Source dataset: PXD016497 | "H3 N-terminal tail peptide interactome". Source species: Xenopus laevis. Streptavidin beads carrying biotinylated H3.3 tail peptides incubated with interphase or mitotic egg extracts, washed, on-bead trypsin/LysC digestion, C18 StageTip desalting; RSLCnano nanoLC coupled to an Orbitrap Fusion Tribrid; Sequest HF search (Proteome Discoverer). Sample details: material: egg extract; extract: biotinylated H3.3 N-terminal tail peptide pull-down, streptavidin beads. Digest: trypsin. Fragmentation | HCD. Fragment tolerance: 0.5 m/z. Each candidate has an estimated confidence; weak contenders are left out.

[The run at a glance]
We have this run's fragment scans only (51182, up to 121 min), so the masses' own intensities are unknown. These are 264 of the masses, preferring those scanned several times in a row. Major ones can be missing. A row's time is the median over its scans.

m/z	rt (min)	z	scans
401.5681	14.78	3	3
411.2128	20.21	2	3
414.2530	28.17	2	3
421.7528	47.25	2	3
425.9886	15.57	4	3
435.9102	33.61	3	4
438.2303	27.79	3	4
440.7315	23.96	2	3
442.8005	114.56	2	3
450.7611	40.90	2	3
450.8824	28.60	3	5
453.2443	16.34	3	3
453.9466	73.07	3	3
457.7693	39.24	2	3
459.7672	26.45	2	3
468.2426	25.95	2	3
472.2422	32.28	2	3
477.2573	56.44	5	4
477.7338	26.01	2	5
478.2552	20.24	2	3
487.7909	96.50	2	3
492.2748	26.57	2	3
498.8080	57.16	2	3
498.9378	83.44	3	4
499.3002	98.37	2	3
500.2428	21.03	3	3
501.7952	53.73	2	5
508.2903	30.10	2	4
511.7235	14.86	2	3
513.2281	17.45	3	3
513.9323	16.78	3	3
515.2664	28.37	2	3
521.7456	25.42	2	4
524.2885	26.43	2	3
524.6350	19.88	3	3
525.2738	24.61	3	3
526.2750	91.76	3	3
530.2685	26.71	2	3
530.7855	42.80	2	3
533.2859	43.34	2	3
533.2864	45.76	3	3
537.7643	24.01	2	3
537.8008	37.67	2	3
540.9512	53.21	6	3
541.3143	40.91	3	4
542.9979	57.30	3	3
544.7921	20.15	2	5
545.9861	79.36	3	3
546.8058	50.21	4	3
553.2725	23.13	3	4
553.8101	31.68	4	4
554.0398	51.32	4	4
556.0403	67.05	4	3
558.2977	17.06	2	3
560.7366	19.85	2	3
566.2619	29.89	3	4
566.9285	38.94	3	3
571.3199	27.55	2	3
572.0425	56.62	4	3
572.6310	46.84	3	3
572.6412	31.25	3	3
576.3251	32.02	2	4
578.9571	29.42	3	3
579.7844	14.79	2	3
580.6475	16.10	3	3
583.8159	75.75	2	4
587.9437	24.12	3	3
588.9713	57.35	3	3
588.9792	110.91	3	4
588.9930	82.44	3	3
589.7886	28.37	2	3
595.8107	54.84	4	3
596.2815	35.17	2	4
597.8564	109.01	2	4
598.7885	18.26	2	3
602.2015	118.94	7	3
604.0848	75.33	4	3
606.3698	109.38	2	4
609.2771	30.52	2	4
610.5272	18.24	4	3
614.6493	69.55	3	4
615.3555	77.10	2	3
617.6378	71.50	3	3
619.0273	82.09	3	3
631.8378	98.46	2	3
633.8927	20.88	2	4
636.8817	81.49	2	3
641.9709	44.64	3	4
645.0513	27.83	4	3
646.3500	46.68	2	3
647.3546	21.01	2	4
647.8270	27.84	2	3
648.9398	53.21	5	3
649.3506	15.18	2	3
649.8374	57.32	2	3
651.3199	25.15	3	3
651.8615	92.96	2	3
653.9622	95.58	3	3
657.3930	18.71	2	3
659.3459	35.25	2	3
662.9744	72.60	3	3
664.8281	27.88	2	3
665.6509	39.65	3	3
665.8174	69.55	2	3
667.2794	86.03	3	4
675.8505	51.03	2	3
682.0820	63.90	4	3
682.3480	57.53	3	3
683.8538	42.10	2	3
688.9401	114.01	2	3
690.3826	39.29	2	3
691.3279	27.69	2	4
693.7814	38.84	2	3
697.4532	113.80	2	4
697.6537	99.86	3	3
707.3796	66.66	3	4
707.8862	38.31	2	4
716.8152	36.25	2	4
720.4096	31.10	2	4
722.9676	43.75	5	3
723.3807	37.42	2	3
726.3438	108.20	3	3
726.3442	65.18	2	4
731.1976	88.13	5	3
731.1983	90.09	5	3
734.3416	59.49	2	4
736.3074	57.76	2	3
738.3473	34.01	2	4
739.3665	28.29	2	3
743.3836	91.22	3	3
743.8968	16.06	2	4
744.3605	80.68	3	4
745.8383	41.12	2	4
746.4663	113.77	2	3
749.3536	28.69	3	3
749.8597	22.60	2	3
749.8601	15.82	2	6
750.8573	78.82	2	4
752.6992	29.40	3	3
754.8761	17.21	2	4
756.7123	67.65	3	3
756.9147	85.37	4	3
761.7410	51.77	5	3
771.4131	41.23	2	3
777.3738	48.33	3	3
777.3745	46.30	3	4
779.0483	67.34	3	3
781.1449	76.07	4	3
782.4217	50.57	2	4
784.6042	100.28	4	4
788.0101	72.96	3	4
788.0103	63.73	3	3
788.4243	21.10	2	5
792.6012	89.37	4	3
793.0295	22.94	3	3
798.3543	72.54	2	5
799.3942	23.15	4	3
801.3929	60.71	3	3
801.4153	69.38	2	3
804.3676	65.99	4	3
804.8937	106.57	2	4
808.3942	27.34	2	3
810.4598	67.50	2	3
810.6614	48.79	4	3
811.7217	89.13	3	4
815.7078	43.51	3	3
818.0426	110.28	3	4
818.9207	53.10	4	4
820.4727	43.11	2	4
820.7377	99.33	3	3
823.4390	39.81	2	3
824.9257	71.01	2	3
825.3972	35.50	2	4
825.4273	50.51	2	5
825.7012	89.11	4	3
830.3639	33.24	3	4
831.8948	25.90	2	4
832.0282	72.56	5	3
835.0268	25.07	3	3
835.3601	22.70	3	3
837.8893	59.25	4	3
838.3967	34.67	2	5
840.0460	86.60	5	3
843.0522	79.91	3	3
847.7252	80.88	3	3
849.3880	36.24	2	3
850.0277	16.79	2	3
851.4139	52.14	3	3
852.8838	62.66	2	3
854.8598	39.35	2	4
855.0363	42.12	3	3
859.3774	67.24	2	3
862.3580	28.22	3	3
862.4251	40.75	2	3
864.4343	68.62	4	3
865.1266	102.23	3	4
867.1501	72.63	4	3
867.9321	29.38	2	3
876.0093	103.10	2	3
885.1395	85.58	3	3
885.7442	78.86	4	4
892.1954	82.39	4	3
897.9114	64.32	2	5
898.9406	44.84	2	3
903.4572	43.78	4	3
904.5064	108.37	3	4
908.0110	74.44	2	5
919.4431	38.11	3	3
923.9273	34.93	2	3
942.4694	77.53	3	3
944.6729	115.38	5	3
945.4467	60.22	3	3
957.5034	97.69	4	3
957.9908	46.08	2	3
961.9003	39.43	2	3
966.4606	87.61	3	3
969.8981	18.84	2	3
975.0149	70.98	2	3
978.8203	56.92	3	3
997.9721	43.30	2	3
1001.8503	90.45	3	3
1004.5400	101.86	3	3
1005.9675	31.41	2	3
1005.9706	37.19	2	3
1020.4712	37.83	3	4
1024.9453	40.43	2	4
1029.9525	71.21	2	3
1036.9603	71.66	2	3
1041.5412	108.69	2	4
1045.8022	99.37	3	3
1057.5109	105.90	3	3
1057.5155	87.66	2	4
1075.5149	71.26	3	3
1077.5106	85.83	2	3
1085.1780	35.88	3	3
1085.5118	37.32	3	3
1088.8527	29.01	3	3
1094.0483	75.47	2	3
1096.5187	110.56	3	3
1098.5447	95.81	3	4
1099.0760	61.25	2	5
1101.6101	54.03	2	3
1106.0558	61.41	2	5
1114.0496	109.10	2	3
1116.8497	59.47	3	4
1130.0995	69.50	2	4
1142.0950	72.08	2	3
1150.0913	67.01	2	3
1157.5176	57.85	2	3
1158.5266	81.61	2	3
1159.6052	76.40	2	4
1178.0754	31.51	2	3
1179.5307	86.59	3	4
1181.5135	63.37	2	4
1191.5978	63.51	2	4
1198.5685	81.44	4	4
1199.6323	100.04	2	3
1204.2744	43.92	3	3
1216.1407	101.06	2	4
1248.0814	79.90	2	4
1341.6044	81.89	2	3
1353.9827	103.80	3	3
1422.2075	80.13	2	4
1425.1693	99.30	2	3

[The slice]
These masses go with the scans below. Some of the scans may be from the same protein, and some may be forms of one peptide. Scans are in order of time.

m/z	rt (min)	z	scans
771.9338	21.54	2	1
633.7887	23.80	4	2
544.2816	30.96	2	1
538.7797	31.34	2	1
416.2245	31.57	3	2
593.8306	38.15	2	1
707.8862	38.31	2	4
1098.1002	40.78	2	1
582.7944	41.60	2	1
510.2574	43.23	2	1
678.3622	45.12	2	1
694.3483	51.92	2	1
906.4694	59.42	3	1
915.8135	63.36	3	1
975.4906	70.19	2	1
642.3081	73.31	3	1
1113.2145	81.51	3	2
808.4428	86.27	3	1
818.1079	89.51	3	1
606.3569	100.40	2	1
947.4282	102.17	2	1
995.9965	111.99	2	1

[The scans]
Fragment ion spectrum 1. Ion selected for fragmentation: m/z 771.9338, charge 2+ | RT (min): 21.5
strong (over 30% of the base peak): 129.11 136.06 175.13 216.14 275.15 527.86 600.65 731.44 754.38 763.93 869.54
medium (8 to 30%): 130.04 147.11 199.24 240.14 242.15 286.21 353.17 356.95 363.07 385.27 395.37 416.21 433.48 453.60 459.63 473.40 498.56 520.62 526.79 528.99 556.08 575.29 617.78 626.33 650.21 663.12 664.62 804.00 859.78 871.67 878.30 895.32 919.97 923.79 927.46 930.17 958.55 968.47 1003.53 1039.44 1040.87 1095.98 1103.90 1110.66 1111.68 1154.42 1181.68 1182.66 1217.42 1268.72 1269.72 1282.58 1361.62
Top candidate: DLDRIAGQVAAASKK (prob. 99%)
Protein: Small ribosomal subunit protein eS19 (XELAEV_18003966mg, A0AA97PYN5)
Fragment matches: 129.11 -> y1-H2O, 147.11 -> y1, 275.15 -> y2, 575.29 -> y6, 600.65 -> y12^2+, 869.54 -> b8, 968.47 -> b9, 1110.66 -> b11, 1111.68 -> b11 M+1, 1181.68 -> b12, 1182.66 -> b12 M+1, 1268.72 -> b13

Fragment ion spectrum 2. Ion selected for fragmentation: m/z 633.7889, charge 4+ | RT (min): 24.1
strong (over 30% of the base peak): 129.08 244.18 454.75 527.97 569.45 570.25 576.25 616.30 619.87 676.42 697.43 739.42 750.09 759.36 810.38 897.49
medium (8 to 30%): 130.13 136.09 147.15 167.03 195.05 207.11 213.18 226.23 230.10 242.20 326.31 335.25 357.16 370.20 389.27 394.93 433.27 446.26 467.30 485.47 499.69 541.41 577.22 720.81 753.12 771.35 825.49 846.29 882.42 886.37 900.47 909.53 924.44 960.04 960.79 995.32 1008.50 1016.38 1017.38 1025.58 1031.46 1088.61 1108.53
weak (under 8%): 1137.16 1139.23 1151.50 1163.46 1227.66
Top candidate: unknown

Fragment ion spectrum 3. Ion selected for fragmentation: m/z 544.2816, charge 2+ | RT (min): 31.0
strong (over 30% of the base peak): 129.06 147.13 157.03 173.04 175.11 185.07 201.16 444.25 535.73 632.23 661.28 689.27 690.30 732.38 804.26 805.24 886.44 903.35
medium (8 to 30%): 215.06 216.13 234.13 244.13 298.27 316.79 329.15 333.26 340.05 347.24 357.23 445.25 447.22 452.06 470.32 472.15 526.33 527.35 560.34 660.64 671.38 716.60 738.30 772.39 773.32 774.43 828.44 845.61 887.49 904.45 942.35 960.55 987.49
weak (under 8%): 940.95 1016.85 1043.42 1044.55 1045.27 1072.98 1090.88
Top candidate: ALVDGPCTGVR (prob. 95%)
Protein: Large ribosomal subunit protein eL14 (LOC121394610, A0A1L8FWH1)
Fragment matches: 157.03 -> a2, 175.11 -> y1, 185.07 -> b2, 316.79 -> y6^2+, 632.23 -> y6, 689.27 -> y7, 690.30 -> y7 M+1, 804.26 -> y8, 805.24 -> y8 M+1, 903.35 -> y9, 904.45 -> y9 M+1

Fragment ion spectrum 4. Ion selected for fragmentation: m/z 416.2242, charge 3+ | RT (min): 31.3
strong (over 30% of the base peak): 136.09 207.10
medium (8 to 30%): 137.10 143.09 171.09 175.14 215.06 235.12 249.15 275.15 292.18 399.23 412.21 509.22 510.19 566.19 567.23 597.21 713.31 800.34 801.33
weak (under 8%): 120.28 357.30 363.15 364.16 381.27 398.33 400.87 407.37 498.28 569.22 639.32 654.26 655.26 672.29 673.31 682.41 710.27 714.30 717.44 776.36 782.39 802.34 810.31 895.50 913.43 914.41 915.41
Top candidate: VAYLSFGPHAGK (prob. 99%)
Protein: Large ribosomal subunit protein eL14 (LOC121394610, A0A1L8FWH1)
Fragment matches: 136.09 -> immonium Y, 143.09 -> a2, 171.09 -> b2, 207.10 -> y4^2+, 275.15 -> y3, 357.30 -> y7^2+, 400.87 -> y8^2+, 412.21 -> y4, 509.22 -> y5, 566.19 -> y6, 713.31 -> y7, 714.30 -> y7 M+1, 782.39 -> y8-H2O, 800.34 -> y8, 913.43 -> y9

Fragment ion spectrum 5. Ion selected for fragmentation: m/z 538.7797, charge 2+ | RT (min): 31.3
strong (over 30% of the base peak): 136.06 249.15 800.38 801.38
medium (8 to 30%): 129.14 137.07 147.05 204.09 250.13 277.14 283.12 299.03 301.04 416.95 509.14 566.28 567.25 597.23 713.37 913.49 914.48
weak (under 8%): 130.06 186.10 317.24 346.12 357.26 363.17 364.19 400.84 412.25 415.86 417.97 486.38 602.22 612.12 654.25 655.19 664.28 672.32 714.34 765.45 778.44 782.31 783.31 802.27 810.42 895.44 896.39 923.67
Against scan 4, this peptide measures about 170.11 Da lighter. Recurring here: that scan's y4, y5, y6, y7, y7^2+, y8, y8^2+ and y9.
Top candidate: YLSFGPHAGK (prob. 99%)
Protein: Large ribosomal subunit protein eL14 (LOC121394610, A0A1L8FWH1)
Fragment matches: 129.14 -> y1-H2O, 147.05 -> y1, 186.10 -> y2-H2O, 204.09 -> y2, 249.15 -> a2, 277.14 -> b2, 346.12 -> b3-H2O, 357.26 -> y7^2+, 364.19 -> b3, 400.84 -> y8^2+, 412.25 -> y4, 509.14 -> y5, 566.28 -> y6, 567.25 -> y6 M+1, 713.37 -> y7, 714.34 -> y7 M+1, 782.31 -> y8-H2O, 800.38 -> y8, 801.38 -> y8 M+1, 895.44 -> y9-H2O, 896.39 -> y9-NH3, 913.49 -> y9

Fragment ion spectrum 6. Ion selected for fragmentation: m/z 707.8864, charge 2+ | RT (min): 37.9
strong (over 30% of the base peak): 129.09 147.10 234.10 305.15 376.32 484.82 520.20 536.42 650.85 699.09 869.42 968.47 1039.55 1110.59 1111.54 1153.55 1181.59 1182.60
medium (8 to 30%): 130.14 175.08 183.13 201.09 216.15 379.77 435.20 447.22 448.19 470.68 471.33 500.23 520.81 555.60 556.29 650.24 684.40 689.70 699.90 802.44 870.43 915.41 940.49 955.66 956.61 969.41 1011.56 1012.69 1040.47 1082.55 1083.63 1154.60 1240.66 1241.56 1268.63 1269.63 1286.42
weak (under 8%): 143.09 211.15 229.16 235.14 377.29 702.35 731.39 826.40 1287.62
Relative to scan 1, the neutral mass is about 128.09 Da lighter. Recurring here: scan 1's b8, b9, b11, b12, b13 and y1. Shifted by that mass, divided by the ion's charge: scan 1's y6 to 447.22 (y5 here), y12^2+ to 536.42 (y11^2+ here).
Top candidate: DLDRIAGQVAAASK (prob. 99%)
Protein: Small ribosomal subunit protein eS19 (XELAEV_18003966mg, A0AA97PYN5)
Fragment matches: 129.09 -> y1-H2O, 147.10 -> y1, 201.09 -> a2, 211.15 -> b2-H2O, 216.15 -> y2-H2O, 229.16 -> b2, 234.10 -> y2, 305.15 -> y3, 376.32 -> y4, 377.29 -> y4 M+1, 435.20 -> b8^2+, 447.22 -> y5, 448.19 -> y5 M+1, 484.82 -> b9^2+, 500.23 -> b4, 520.20 -> b10^2+, 536.42 -> y11^2+, 650.85 -> y13^2+, 684.40 -> b6, 699.09 -> p-H2O^2+, 731.39 -> y8, 802.44 -> y9, 869.42 -> b8, 870.43 -> b8 M+1, 915.41 -> y10, 940.49 -> a9, 968.47 -> b9, 969.41 -> b9 M+1, 1011.56 -> a10, 1039.55 -> b10, 1040.47 -> b10 M+1, 1082.55 -> a11, 1110.59 -> b11, 1111.54 -> b11 M+1, 1181.59 -> b12, 1182.60 -> b12 M+1, 1240.66 -> a13, 1268.63 -> b13, 1269.63 -> b13 M+1

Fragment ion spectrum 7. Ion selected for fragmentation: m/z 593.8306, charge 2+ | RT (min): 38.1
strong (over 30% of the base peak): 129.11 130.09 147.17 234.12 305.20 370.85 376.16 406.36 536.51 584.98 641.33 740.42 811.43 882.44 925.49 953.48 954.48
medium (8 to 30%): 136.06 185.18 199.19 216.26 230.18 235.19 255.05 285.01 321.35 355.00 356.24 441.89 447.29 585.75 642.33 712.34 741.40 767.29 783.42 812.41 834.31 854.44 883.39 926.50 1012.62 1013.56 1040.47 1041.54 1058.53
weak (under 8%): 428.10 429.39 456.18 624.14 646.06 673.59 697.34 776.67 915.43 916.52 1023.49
Relative to scan 6, the neutral mass is about 228.11 Da lighter. Recurring here: that scan's y1, y2, y3, y4, y5, y10 and y11^2+. Moved by the same mass, divided by the ion's charge: scan 6's b6 to 456.18 (b4 here), b8 to 641.33 (b6 here), b8^2+ to 321.35 (b6^2+ here), b9 to 740.42 (b7 here), b9^2+ to 370.85 (b7^2+ here).
Top candidate: DRIAGQVAAASK (prob. 99%)
Protein: Small ribosomal subunit protein eS19 (XELAEV_18003966mg, A0AA97PYN5)
Fragment matches: 129.11 -> y1-H2O, 147.17 -> y1, 234.12 -> y2, 255.05 -> b2-NH3, 305.20 -> y3, 321.35 -> b6^2+, 370.85 -> b7^2+, 376.16 -> y4, 406.36 -> b8^2+, 428.10 -> a4, 441.89 -> b9^2+, 447.29 -> y5, 456.18 -> b4, 536.51 -> y11^2+, 584.98 -> p-H2O^2+, 624.14 -> b6-NH3, 641.33 -> b6, 642.33 -> b6 M+1, 712.34 -> a7, 740.42 -> b7, 741.40 -> b7 M+1, 783.42 -> a8, 811.43 -> b8, 812.41 -> b8 M+1, 854.44 -> a9, 882.44 -> b9, 883.39 -> b9 M+1, 915.43 -> y10, 953.48 -> b10, 954.48 -> b10 M+1, 1023.49 -> b11-NH3, 1040.47 -> b11, 1041.54 -> b11 M+1

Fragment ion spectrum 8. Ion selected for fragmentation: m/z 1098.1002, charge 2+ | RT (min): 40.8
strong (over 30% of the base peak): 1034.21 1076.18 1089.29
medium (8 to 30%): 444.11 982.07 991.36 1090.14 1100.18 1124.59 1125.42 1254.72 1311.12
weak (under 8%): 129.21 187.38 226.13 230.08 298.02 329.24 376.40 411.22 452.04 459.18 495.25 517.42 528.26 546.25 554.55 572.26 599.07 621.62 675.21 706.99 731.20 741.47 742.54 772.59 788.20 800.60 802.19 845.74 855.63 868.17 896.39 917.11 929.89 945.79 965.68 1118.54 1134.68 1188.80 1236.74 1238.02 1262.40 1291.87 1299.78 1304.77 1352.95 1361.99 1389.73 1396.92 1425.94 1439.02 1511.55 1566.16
Top candidate: LTPQGQRDLDRIAGQVAAASK (prob. 90%)
Protein: Small ribosomal subunit protein eS19 (XELAEV_18003966mg, A0AA97PYN5)
Fragment matches: 528.26 -> y6-H2O, 546.25 -> y6, 731.20 -> y8, 802.19 -> y9, 896.39 -> b8, 991.36 -> b9-H2O or y19^2+, 1089.29 -> p-H2O^2+, 1124.59 -> b10, 1125.42 -> b10 M+1, 1299.78 -> y13

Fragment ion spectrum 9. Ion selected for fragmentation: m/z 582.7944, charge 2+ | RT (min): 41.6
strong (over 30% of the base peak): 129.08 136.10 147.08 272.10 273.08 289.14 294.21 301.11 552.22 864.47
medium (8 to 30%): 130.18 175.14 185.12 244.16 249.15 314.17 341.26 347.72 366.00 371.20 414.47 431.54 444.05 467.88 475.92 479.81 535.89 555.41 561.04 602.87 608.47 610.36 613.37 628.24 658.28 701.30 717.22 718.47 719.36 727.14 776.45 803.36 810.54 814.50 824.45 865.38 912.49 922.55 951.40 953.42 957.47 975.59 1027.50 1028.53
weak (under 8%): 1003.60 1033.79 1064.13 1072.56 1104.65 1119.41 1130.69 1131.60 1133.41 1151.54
Top candidate: unassigned

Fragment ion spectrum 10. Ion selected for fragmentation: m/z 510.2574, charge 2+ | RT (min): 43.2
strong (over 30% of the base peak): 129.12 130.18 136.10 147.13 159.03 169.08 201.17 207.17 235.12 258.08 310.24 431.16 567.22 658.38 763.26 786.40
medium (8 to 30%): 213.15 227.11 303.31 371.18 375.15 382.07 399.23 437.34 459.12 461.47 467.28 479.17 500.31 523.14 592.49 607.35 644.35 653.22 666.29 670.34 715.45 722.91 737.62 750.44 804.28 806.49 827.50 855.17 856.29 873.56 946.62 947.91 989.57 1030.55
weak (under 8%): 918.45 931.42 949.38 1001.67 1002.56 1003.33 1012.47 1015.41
Top candidate: unidentified

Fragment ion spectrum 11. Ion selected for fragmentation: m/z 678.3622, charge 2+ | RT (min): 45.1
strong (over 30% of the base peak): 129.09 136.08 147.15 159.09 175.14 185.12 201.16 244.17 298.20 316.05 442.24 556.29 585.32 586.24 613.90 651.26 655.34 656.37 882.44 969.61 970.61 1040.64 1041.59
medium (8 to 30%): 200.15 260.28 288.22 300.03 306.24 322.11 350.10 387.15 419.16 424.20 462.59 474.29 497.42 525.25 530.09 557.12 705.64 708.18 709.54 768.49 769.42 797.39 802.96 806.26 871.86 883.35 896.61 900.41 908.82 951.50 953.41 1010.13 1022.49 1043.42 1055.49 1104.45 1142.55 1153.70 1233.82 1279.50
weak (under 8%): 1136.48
Top candidate: DSLASNIVNPTPK (prob. 99%)
Protein: Calmodulin-regulated spectrin-associated protein 1-like isoform X1 (LOC108698179, A0A8J1LHX2)
Fragment matches: 129.09 -> y1-H2O, 147.15 -> y1, 175.14 -> a2, 185.12 -> b2-H2O, 244.17 -> y2, 288.22 -> a3, 298.20 -> b3-H2O, 316.05 -> b3, 387.15 -> b4, 424.20 -> y4-H2O, 442.24 -> y4, 474.29 -> b5, 556.29 -> y5, 655.34 -> y6, 656.37 -> y6 M+1, 768.49 -> y7, 882.44 -> y8, 883.35 -> y8 M+1, 951.50 -> y9-H2O, 969.61 -> y9, 970.61 -> y9 M+1, 1040.64 -> y10, 1136.48 -> y11-NH3, 1153.70 -> y11

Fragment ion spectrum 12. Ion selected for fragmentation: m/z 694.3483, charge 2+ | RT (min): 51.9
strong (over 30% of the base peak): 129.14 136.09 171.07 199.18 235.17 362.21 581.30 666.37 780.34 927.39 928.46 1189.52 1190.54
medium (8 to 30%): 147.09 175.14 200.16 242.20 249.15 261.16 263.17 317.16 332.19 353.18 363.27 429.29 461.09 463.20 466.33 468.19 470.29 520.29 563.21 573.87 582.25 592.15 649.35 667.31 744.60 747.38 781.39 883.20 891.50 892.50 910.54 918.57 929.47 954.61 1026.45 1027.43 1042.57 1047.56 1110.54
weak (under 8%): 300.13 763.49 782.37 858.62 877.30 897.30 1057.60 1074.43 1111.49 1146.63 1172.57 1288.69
Top candidate: VVYVFSTEMANK (prob. 99%)
Protein: B-cell lymphoma 9 (Bcl9, D0EUZ9)
Fragment matches: 129.14 -> y1-H2O, 136.09 -> immonium Y, 147.09 -> y1, 171.07 -> a2, 199.18 -> b2, 261.16 -> y2, 332.19 -> y3, 362.21 -> b3, 363.27 -> b3 M+1, 463.20 -> y4, 592.15 -> y5, 780.34 -> y7, 781.39 -> y7 M+1, 927.39 -> y8, 1026.45 -> y9, 1172.57 -> y10-NH3, 1189.52 -> y10, 1190.54 -> y10 M+1, 1288.69 -> y11

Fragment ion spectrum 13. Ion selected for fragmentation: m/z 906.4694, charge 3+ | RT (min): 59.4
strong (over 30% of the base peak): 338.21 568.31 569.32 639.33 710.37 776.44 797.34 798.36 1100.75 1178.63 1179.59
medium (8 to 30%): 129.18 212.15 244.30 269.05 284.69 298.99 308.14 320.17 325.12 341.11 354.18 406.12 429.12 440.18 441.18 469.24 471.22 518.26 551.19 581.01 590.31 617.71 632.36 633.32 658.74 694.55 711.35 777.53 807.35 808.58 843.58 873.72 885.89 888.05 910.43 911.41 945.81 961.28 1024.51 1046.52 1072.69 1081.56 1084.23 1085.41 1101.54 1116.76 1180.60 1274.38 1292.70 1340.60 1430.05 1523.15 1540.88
Top candidate: LSHMPPLPLNPNNNPGNLSAAPPAQR (prob. 99%)
Protein: a variant or close relative of B-cell lymphoma 9 (Bcl9, D0EUZ9)
Fragment matches: 284.69 -> y5^2+, 320.17 -> b3-H2O or y6^2+, 338.21 -> b3, 469.24 -> b4, 471.22 -> y4, 568.31 -> y5, 569.32 -> y5 M+1, 639.33 -> y6, 710.37 -> y7, 711.35 -> y7 M+1, 776.44 -> b7, 777.53 -> b7 M+1, 797.34 -> y8, 798.36 -> y8 M+1, 910.43 -> y9, 911.41 -> y9 M+1, 961.28 -> b18^2+, 1024.51 -> y10, 1081.56 -> y11, 1100.75 -> b10, 1178.63 -> y12, 1179.59 -> y12 M+1, 1292.70 -> y13

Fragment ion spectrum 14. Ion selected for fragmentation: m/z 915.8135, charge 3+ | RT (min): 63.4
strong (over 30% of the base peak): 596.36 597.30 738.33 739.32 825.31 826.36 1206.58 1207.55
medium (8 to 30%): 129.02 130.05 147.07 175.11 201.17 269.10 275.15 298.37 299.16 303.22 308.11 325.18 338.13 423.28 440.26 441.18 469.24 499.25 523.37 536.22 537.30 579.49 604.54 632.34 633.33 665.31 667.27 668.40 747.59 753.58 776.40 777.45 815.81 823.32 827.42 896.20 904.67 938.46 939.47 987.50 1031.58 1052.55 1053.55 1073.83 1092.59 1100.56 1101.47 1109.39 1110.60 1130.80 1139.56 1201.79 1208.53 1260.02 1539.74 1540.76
Top candidate: LSHMPPLPLNPNNNPGNLSAAPPVQR (prob. 99%)
Protein: B-cell lymphoma 9 (Bcl9, D0EUZ9)
Fragment matches: 175.11 -> y1, 201.17 -> b2, 303.22 -> y2, 338.13 -> b3, 441.18 -> a4, 469.24 -> b4, 499.25 -> y4, 596.36 -> y5, 597.30 -> y5 M+1, 667.27 -> y6, 738.33 -> y7, 776.40 -> b7, 777.45 -> b7 M+1, 823.32 -> y16^2+, 825.31 -> y8, 826.36 -> y8 M+1, 904.67 -> b17^2+, 938.46 -> y9, 939.47 -> y9 M+1, 1052.55 -> y10, 1053.55 -> y10 M+1, 1092.59 -> y11-NH3, 1100.56 -> b10, 1101.47 -> b10 M+1, 1109.39 -> y11, 1139.56 -> y22^2+, 1206.58 -> y12, 1539.74 -> b14, 1540.76 -> b14 M+1

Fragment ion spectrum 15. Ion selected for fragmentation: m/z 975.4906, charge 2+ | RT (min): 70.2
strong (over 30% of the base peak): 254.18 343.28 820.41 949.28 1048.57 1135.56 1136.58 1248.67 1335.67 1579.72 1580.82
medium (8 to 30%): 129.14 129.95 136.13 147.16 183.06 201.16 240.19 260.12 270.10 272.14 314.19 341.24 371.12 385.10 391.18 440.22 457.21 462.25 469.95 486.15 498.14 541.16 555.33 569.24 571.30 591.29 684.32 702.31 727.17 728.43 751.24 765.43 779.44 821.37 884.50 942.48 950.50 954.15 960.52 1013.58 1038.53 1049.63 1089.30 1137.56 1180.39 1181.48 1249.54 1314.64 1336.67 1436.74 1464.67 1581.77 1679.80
Top candidate: LSAVDESLSVETQEAMLK (prob. 99%)
Protein: ERO1-like protein alpha (ero1a, Q6DD71)
Fragment matches: 129.14 -> y1-H2O, 147.16 -> y1, 183.06 -> b2-H2O, 201.16 -> b2, 254.18 -> b3-H2O, 260.12 -> y2, 272.14 -> b3, 343.28 -> a4, 371.12 -> b4, 391.18 -> y3, 462.25 -> y4, 486.15 -> b5, 591.29 -> y5, 684.32 -> b7-H2O, 702.31 -> b7, 820.41 -> y7, 821.37 -> y7 M+1, 884.50 -> b9-H2O, 949.28 -> y8, 1048.57 -> y9, 1049.63 -> y9 M+1, 1135.56 -> y10, 1136.58 -> y10 M+1, 1248.67 -> y11, 1249.54 -> y11 M+1, 1335.67 -> y12, 1336.67 -> y12 M+1, 1464.67 -> y13, 1579.72 -> y14, 1580.82 -> y14 M+1

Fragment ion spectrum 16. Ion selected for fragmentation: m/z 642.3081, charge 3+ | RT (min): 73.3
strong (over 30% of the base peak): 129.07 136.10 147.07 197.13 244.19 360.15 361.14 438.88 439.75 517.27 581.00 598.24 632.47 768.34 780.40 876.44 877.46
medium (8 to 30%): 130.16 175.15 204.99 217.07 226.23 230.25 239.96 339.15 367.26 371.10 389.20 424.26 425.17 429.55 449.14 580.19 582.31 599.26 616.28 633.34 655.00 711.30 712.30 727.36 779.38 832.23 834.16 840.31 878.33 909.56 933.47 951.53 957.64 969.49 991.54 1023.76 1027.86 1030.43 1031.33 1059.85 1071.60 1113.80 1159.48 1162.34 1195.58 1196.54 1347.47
Top candidate: QQEDDLGFDPFDITRK as its M+1 isotope (prob. 99%)
Protein: CCR4-NOT transcription complex subunit 4 (cnot4.S, A0A8J0UT08)
Fragment matches: 129.07 -> y1-H2O, 147.07 -> y1, 239.96 -> b2-NH3, 438.88 -> y7^2+, 517.27 -> y4, 598.24 -> y10^2+, 616.28 -> b5, 632.47 -> y5, 655.00 -> y11^2+, 711.30 -> b6-H2O, 712.30 -> y12^2+ or b6-NH3, 768.34 -> b7-H2O, 779.38 -> y6, 876.44 -> y7, 877.46 -> y7 M+1, 933.47 -> b8, 991.54 -> y8, 1195.58 -> y10, 1196.54 -> y10 M+1

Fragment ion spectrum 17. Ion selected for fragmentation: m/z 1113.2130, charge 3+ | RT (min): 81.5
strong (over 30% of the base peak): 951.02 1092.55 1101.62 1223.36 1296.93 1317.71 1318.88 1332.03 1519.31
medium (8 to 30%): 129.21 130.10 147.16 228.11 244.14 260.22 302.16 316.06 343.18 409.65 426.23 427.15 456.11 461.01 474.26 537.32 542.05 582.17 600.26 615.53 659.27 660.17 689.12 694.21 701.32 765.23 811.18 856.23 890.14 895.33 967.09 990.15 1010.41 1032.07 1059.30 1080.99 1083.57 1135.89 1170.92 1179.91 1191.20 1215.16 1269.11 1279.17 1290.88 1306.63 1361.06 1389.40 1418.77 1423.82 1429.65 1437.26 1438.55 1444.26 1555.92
Top candidate: MGIGDSGGAFSGGNDNPTNGLTPHQNQILNLIK (prob. 99%)
Protein: Replication protein A 32 kDa subunit-B (rpa2-b, A1L2H9)
Fragment matches: 147.16 -> y1, 244.14 -> y4^2+, 260.22 -> y2, 302.16 -> b3, 456.11 -> b5-H2O, 474.26 -> b5, 600.26 -> y5, 951.02 -> y17^2+, 1059.30 -> b23^2+, 1083.57 -> y9, 1179.91 -> y22^2+, 1223.36 -> y23^2+, 1296.93 -> y24^2+, 1317.71 -> y11, 1318.88 -> y11 M+1, 1332.03 -> y25^2+, 1389.40 -> y27^2+, 1418.77 -> y12, 1423.82 -> y28-H2O^2+

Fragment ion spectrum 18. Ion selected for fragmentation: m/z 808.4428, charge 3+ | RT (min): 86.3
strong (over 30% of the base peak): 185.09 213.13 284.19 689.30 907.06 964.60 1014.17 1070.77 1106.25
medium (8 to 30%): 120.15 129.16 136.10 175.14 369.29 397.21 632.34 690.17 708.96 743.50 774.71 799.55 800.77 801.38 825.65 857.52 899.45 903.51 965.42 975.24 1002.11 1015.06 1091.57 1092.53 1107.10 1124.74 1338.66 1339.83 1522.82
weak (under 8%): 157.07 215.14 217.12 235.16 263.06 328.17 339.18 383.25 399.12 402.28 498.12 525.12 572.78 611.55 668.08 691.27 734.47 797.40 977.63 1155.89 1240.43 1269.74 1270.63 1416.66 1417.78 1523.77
Compared with scan 3, the neutral mass is about 1335.76 Da heavier. Shared peaks include that scan's y1, y6, y7 and y9.
Top candidate: LVAIVDVIDQNRALVDGPCTGVR (prob. 99%)
Protein: Large ribosomal subunit protein eL14 (LOC121394610, A0A1L8FWH1)
Fragment matches: 157.07 -> y1-H2O, 175.14 -> y1, 185.09 -> a2, 213.13 -> b2, 284.19 -> b3, 369.29 -> a4, 397.21 -> b4, 611.55 -> b6, 632.34 -> y6, 689.30 -> y7, 690.17 -> y7 M+1, 734.47 -> y14-H2O^2+, 743.50 -> y14^2+, 801.38 -> y15^2+ or b15-H2O^2+, 857.52 -> y16^2+, 903.51 -> y9, 907.06 -> y17^2+, 964.60 -> y18^2+, 1014.17 -> y19^2+, 1070.77 -> y20^2+, 1106.25 -> y21^2+, 1155.89 -> y22^2+

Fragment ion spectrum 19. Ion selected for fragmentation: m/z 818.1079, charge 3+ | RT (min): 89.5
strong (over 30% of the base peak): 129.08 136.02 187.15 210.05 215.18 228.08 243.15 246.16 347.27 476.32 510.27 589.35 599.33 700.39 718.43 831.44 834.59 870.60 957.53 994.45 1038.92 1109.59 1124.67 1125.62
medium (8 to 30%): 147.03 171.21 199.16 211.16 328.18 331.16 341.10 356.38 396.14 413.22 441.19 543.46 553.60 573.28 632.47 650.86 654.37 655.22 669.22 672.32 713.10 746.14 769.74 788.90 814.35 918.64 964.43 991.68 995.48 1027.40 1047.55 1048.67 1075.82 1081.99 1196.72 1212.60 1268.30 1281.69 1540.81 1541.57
Top candidate: GSTITLVLKEEATDYLELETVK (prob. 98%)
Protein: Endoplasmin (XELAEV_18017384mg, A0A974DD77)
Fragment matches: 129.08 -> y1-H2O, 136.02 -> immonium Y, 147.03 -> y1, 228.08 -> b3-H2O, 246.16 -> y2 or b3, 341.10 -> b4-H2O, 347.27 -> y3, 476.32 -> y4, 573.28 -> b6, 589.35 -> y5, 632.47 -> y11-H2O^2+, 654.37 -> b7-H2O, 672.32 -> b7 or b13^2+, 700.39 -> y6-H2O, 718.43 -> y6, 831.44 -> y7, 834.59 -> y14^2+, 994.45 -> y8, 995.48 -> y8 M+1, 1047.55 -> y18^2+, 1109.59 -> y9, 1281.69 -> y11

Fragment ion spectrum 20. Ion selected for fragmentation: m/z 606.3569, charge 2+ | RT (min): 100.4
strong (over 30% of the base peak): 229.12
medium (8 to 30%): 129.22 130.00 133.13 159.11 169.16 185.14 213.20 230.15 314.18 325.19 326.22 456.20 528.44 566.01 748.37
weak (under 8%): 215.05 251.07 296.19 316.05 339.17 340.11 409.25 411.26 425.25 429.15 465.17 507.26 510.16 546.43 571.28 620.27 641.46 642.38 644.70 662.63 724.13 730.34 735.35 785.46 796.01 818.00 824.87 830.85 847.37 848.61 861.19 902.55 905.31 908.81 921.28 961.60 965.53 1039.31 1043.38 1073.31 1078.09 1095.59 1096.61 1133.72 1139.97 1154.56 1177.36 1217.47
Top candidate: VLTITMPVQPI (prob. 90%)
Protein: PIH1 domain-containing protein 1 (pih1d1.L, A0A974HD61)
Fragment matches: 185.14 -> a2, 213.20 -> b2, 229.12 -> y2, 296.19 -> b3-H2O, 314.18 -> b3, 339.17 -> y3-H2O, 340.11 -> y3-NH3, 409.25 -> b4-H2O, 456.20 -> y4, 510.16 -> b5-H2O, 528.44 -> b5, 641.46 -> b6-H2O, 785.46 -> y7, 965.53 -> b9-H2O

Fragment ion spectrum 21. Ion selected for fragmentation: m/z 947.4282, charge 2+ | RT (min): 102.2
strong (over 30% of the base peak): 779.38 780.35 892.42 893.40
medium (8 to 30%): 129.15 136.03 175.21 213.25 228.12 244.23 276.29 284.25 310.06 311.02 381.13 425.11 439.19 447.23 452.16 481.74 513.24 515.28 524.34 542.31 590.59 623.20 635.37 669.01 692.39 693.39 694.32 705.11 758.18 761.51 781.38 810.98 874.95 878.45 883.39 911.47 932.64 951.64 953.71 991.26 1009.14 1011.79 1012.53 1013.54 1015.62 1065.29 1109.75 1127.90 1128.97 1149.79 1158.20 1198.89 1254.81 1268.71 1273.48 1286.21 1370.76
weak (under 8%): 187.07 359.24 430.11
Top candidate: unidentified

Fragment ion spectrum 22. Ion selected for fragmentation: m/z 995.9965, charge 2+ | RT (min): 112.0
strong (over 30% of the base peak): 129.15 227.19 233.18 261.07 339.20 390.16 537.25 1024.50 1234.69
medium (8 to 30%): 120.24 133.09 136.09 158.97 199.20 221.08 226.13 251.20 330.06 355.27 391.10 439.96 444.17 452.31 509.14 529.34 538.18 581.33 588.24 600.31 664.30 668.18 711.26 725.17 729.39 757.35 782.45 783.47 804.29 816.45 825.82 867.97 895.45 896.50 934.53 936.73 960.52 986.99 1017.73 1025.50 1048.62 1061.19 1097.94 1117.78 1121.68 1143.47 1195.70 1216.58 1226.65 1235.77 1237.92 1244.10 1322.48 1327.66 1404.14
Top candidate: TGGVEPQLLEPIPYEFMA (prob. 99%)
Protein: Large ribosomal subunit protein eL21 (rpl21.L, Q7SZB3)
Fragment matches: 136.09 -> immonium Y, 158.97 -> b2, 221.08 -> y2, 444.17 -> b5, 757.35 -> y6, 782.45 -> b8, 895.45 -> b9, 986.99 -> p-H2O^2+, 1024.50 -> b10, 1025.50 -> b10 M+1, 1121.68 -> b11, 1216.58 -> b12-H2O, 1234.69 -> b12, 1235.77 -> b12 M+1

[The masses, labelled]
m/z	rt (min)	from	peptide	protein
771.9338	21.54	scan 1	DLDRIAGQVAAASKK	Small ribosomal subunit protein eS19 (A0AA97PYN5)
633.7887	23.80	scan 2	unknown	-
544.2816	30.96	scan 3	ALVDGPCTGVR	Large ribosomal subunit protein eL14 (A0A1L8FWH1)
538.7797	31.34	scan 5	YLSFGPHAGK	Large ribosomal subunit protein eL14 (A0A1L8FWH1)
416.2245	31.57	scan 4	VAYLSFGPHAGK	Large ribosomal subunit protein eL14 (A0A1L8FWH1)
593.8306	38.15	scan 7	DRIAGQVAAASK	Small ribosomal subunit protein eS19 (A0AA97PYN5)
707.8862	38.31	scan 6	DLDRIAGQVAAASK	Small ribosomal subunit protein eS19 (A0AA97PYN5)
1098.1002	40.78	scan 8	LTPQGQRDLDRIAGQVAAASK	Small ribosomal subunit protein eS19 (A0AA97PYN5)
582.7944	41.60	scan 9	unknown	-
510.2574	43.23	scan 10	unknown	-
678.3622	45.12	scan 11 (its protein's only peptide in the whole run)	DSLASNIVNPTPK	Calmodulin-regulated spectrin-associated protein 1-like isoform X1 (A0A8J1LHX2) (rests on one peptide)
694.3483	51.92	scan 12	VVYVFSTEMANK	Bcl9
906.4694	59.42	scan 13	LSHMPPLPLNPNNNPGNLSAAPPAQR	a variant or close relative of Bcl9
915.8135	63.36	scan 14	LSHMPPLPLNPNNNPGNLSAAPPVQR	Bcl9
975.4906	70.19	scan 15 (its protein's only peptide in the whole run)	LSAVDESLSVETQEAMLK	ero1a (rests on one peptide)
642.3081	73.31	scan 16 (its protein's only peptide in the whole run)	QQEDDLGFDPFDITRK as its M+1 isotope	cnot4.S (rests on one peptide)
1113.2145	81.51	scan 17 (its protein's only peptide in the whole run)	MGIGDSGGAFSGGNDNPTNGLTPHQNQILNLIK	rpa2-b (rests on one peptide)
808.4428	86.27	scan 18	LVAIVDVIDQNRALVDGPCTGVR	Large ribosomal subunit protein eL14 (A0A1L8FWH1)
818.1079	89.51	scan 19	GSTITLVLKEEATDYLELETVK	Endoplasmin (A0A974DD77)
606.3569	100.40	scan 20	VLTITMPVQPI	pih1d1.L
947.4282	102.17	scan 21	unknown	-
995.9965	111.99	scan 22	TGGVEPQLLEPIPYEFMA	rpl21.L

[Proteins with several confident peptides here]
- Scans 1, 6, 7 and 8: 4 peptides of Small ribosomal subunit protein eS19 (XELAEV_18003966mg, A0AA97PYN5). These scans cover residues 168-189 of its 191 residues.
- Scans 3, 4, 5 and 18: 4 peptides of Large ribosomal subunit protein eL14 (LOC121394610, A0A1L8FWH1). These scans cover residues 12-46 of its 138 residues.
- Scans 12, 13 and 14: 3 peptides of B-cell lymphoma 9 (Bcl9, D0EUZ9) or of its close relatives.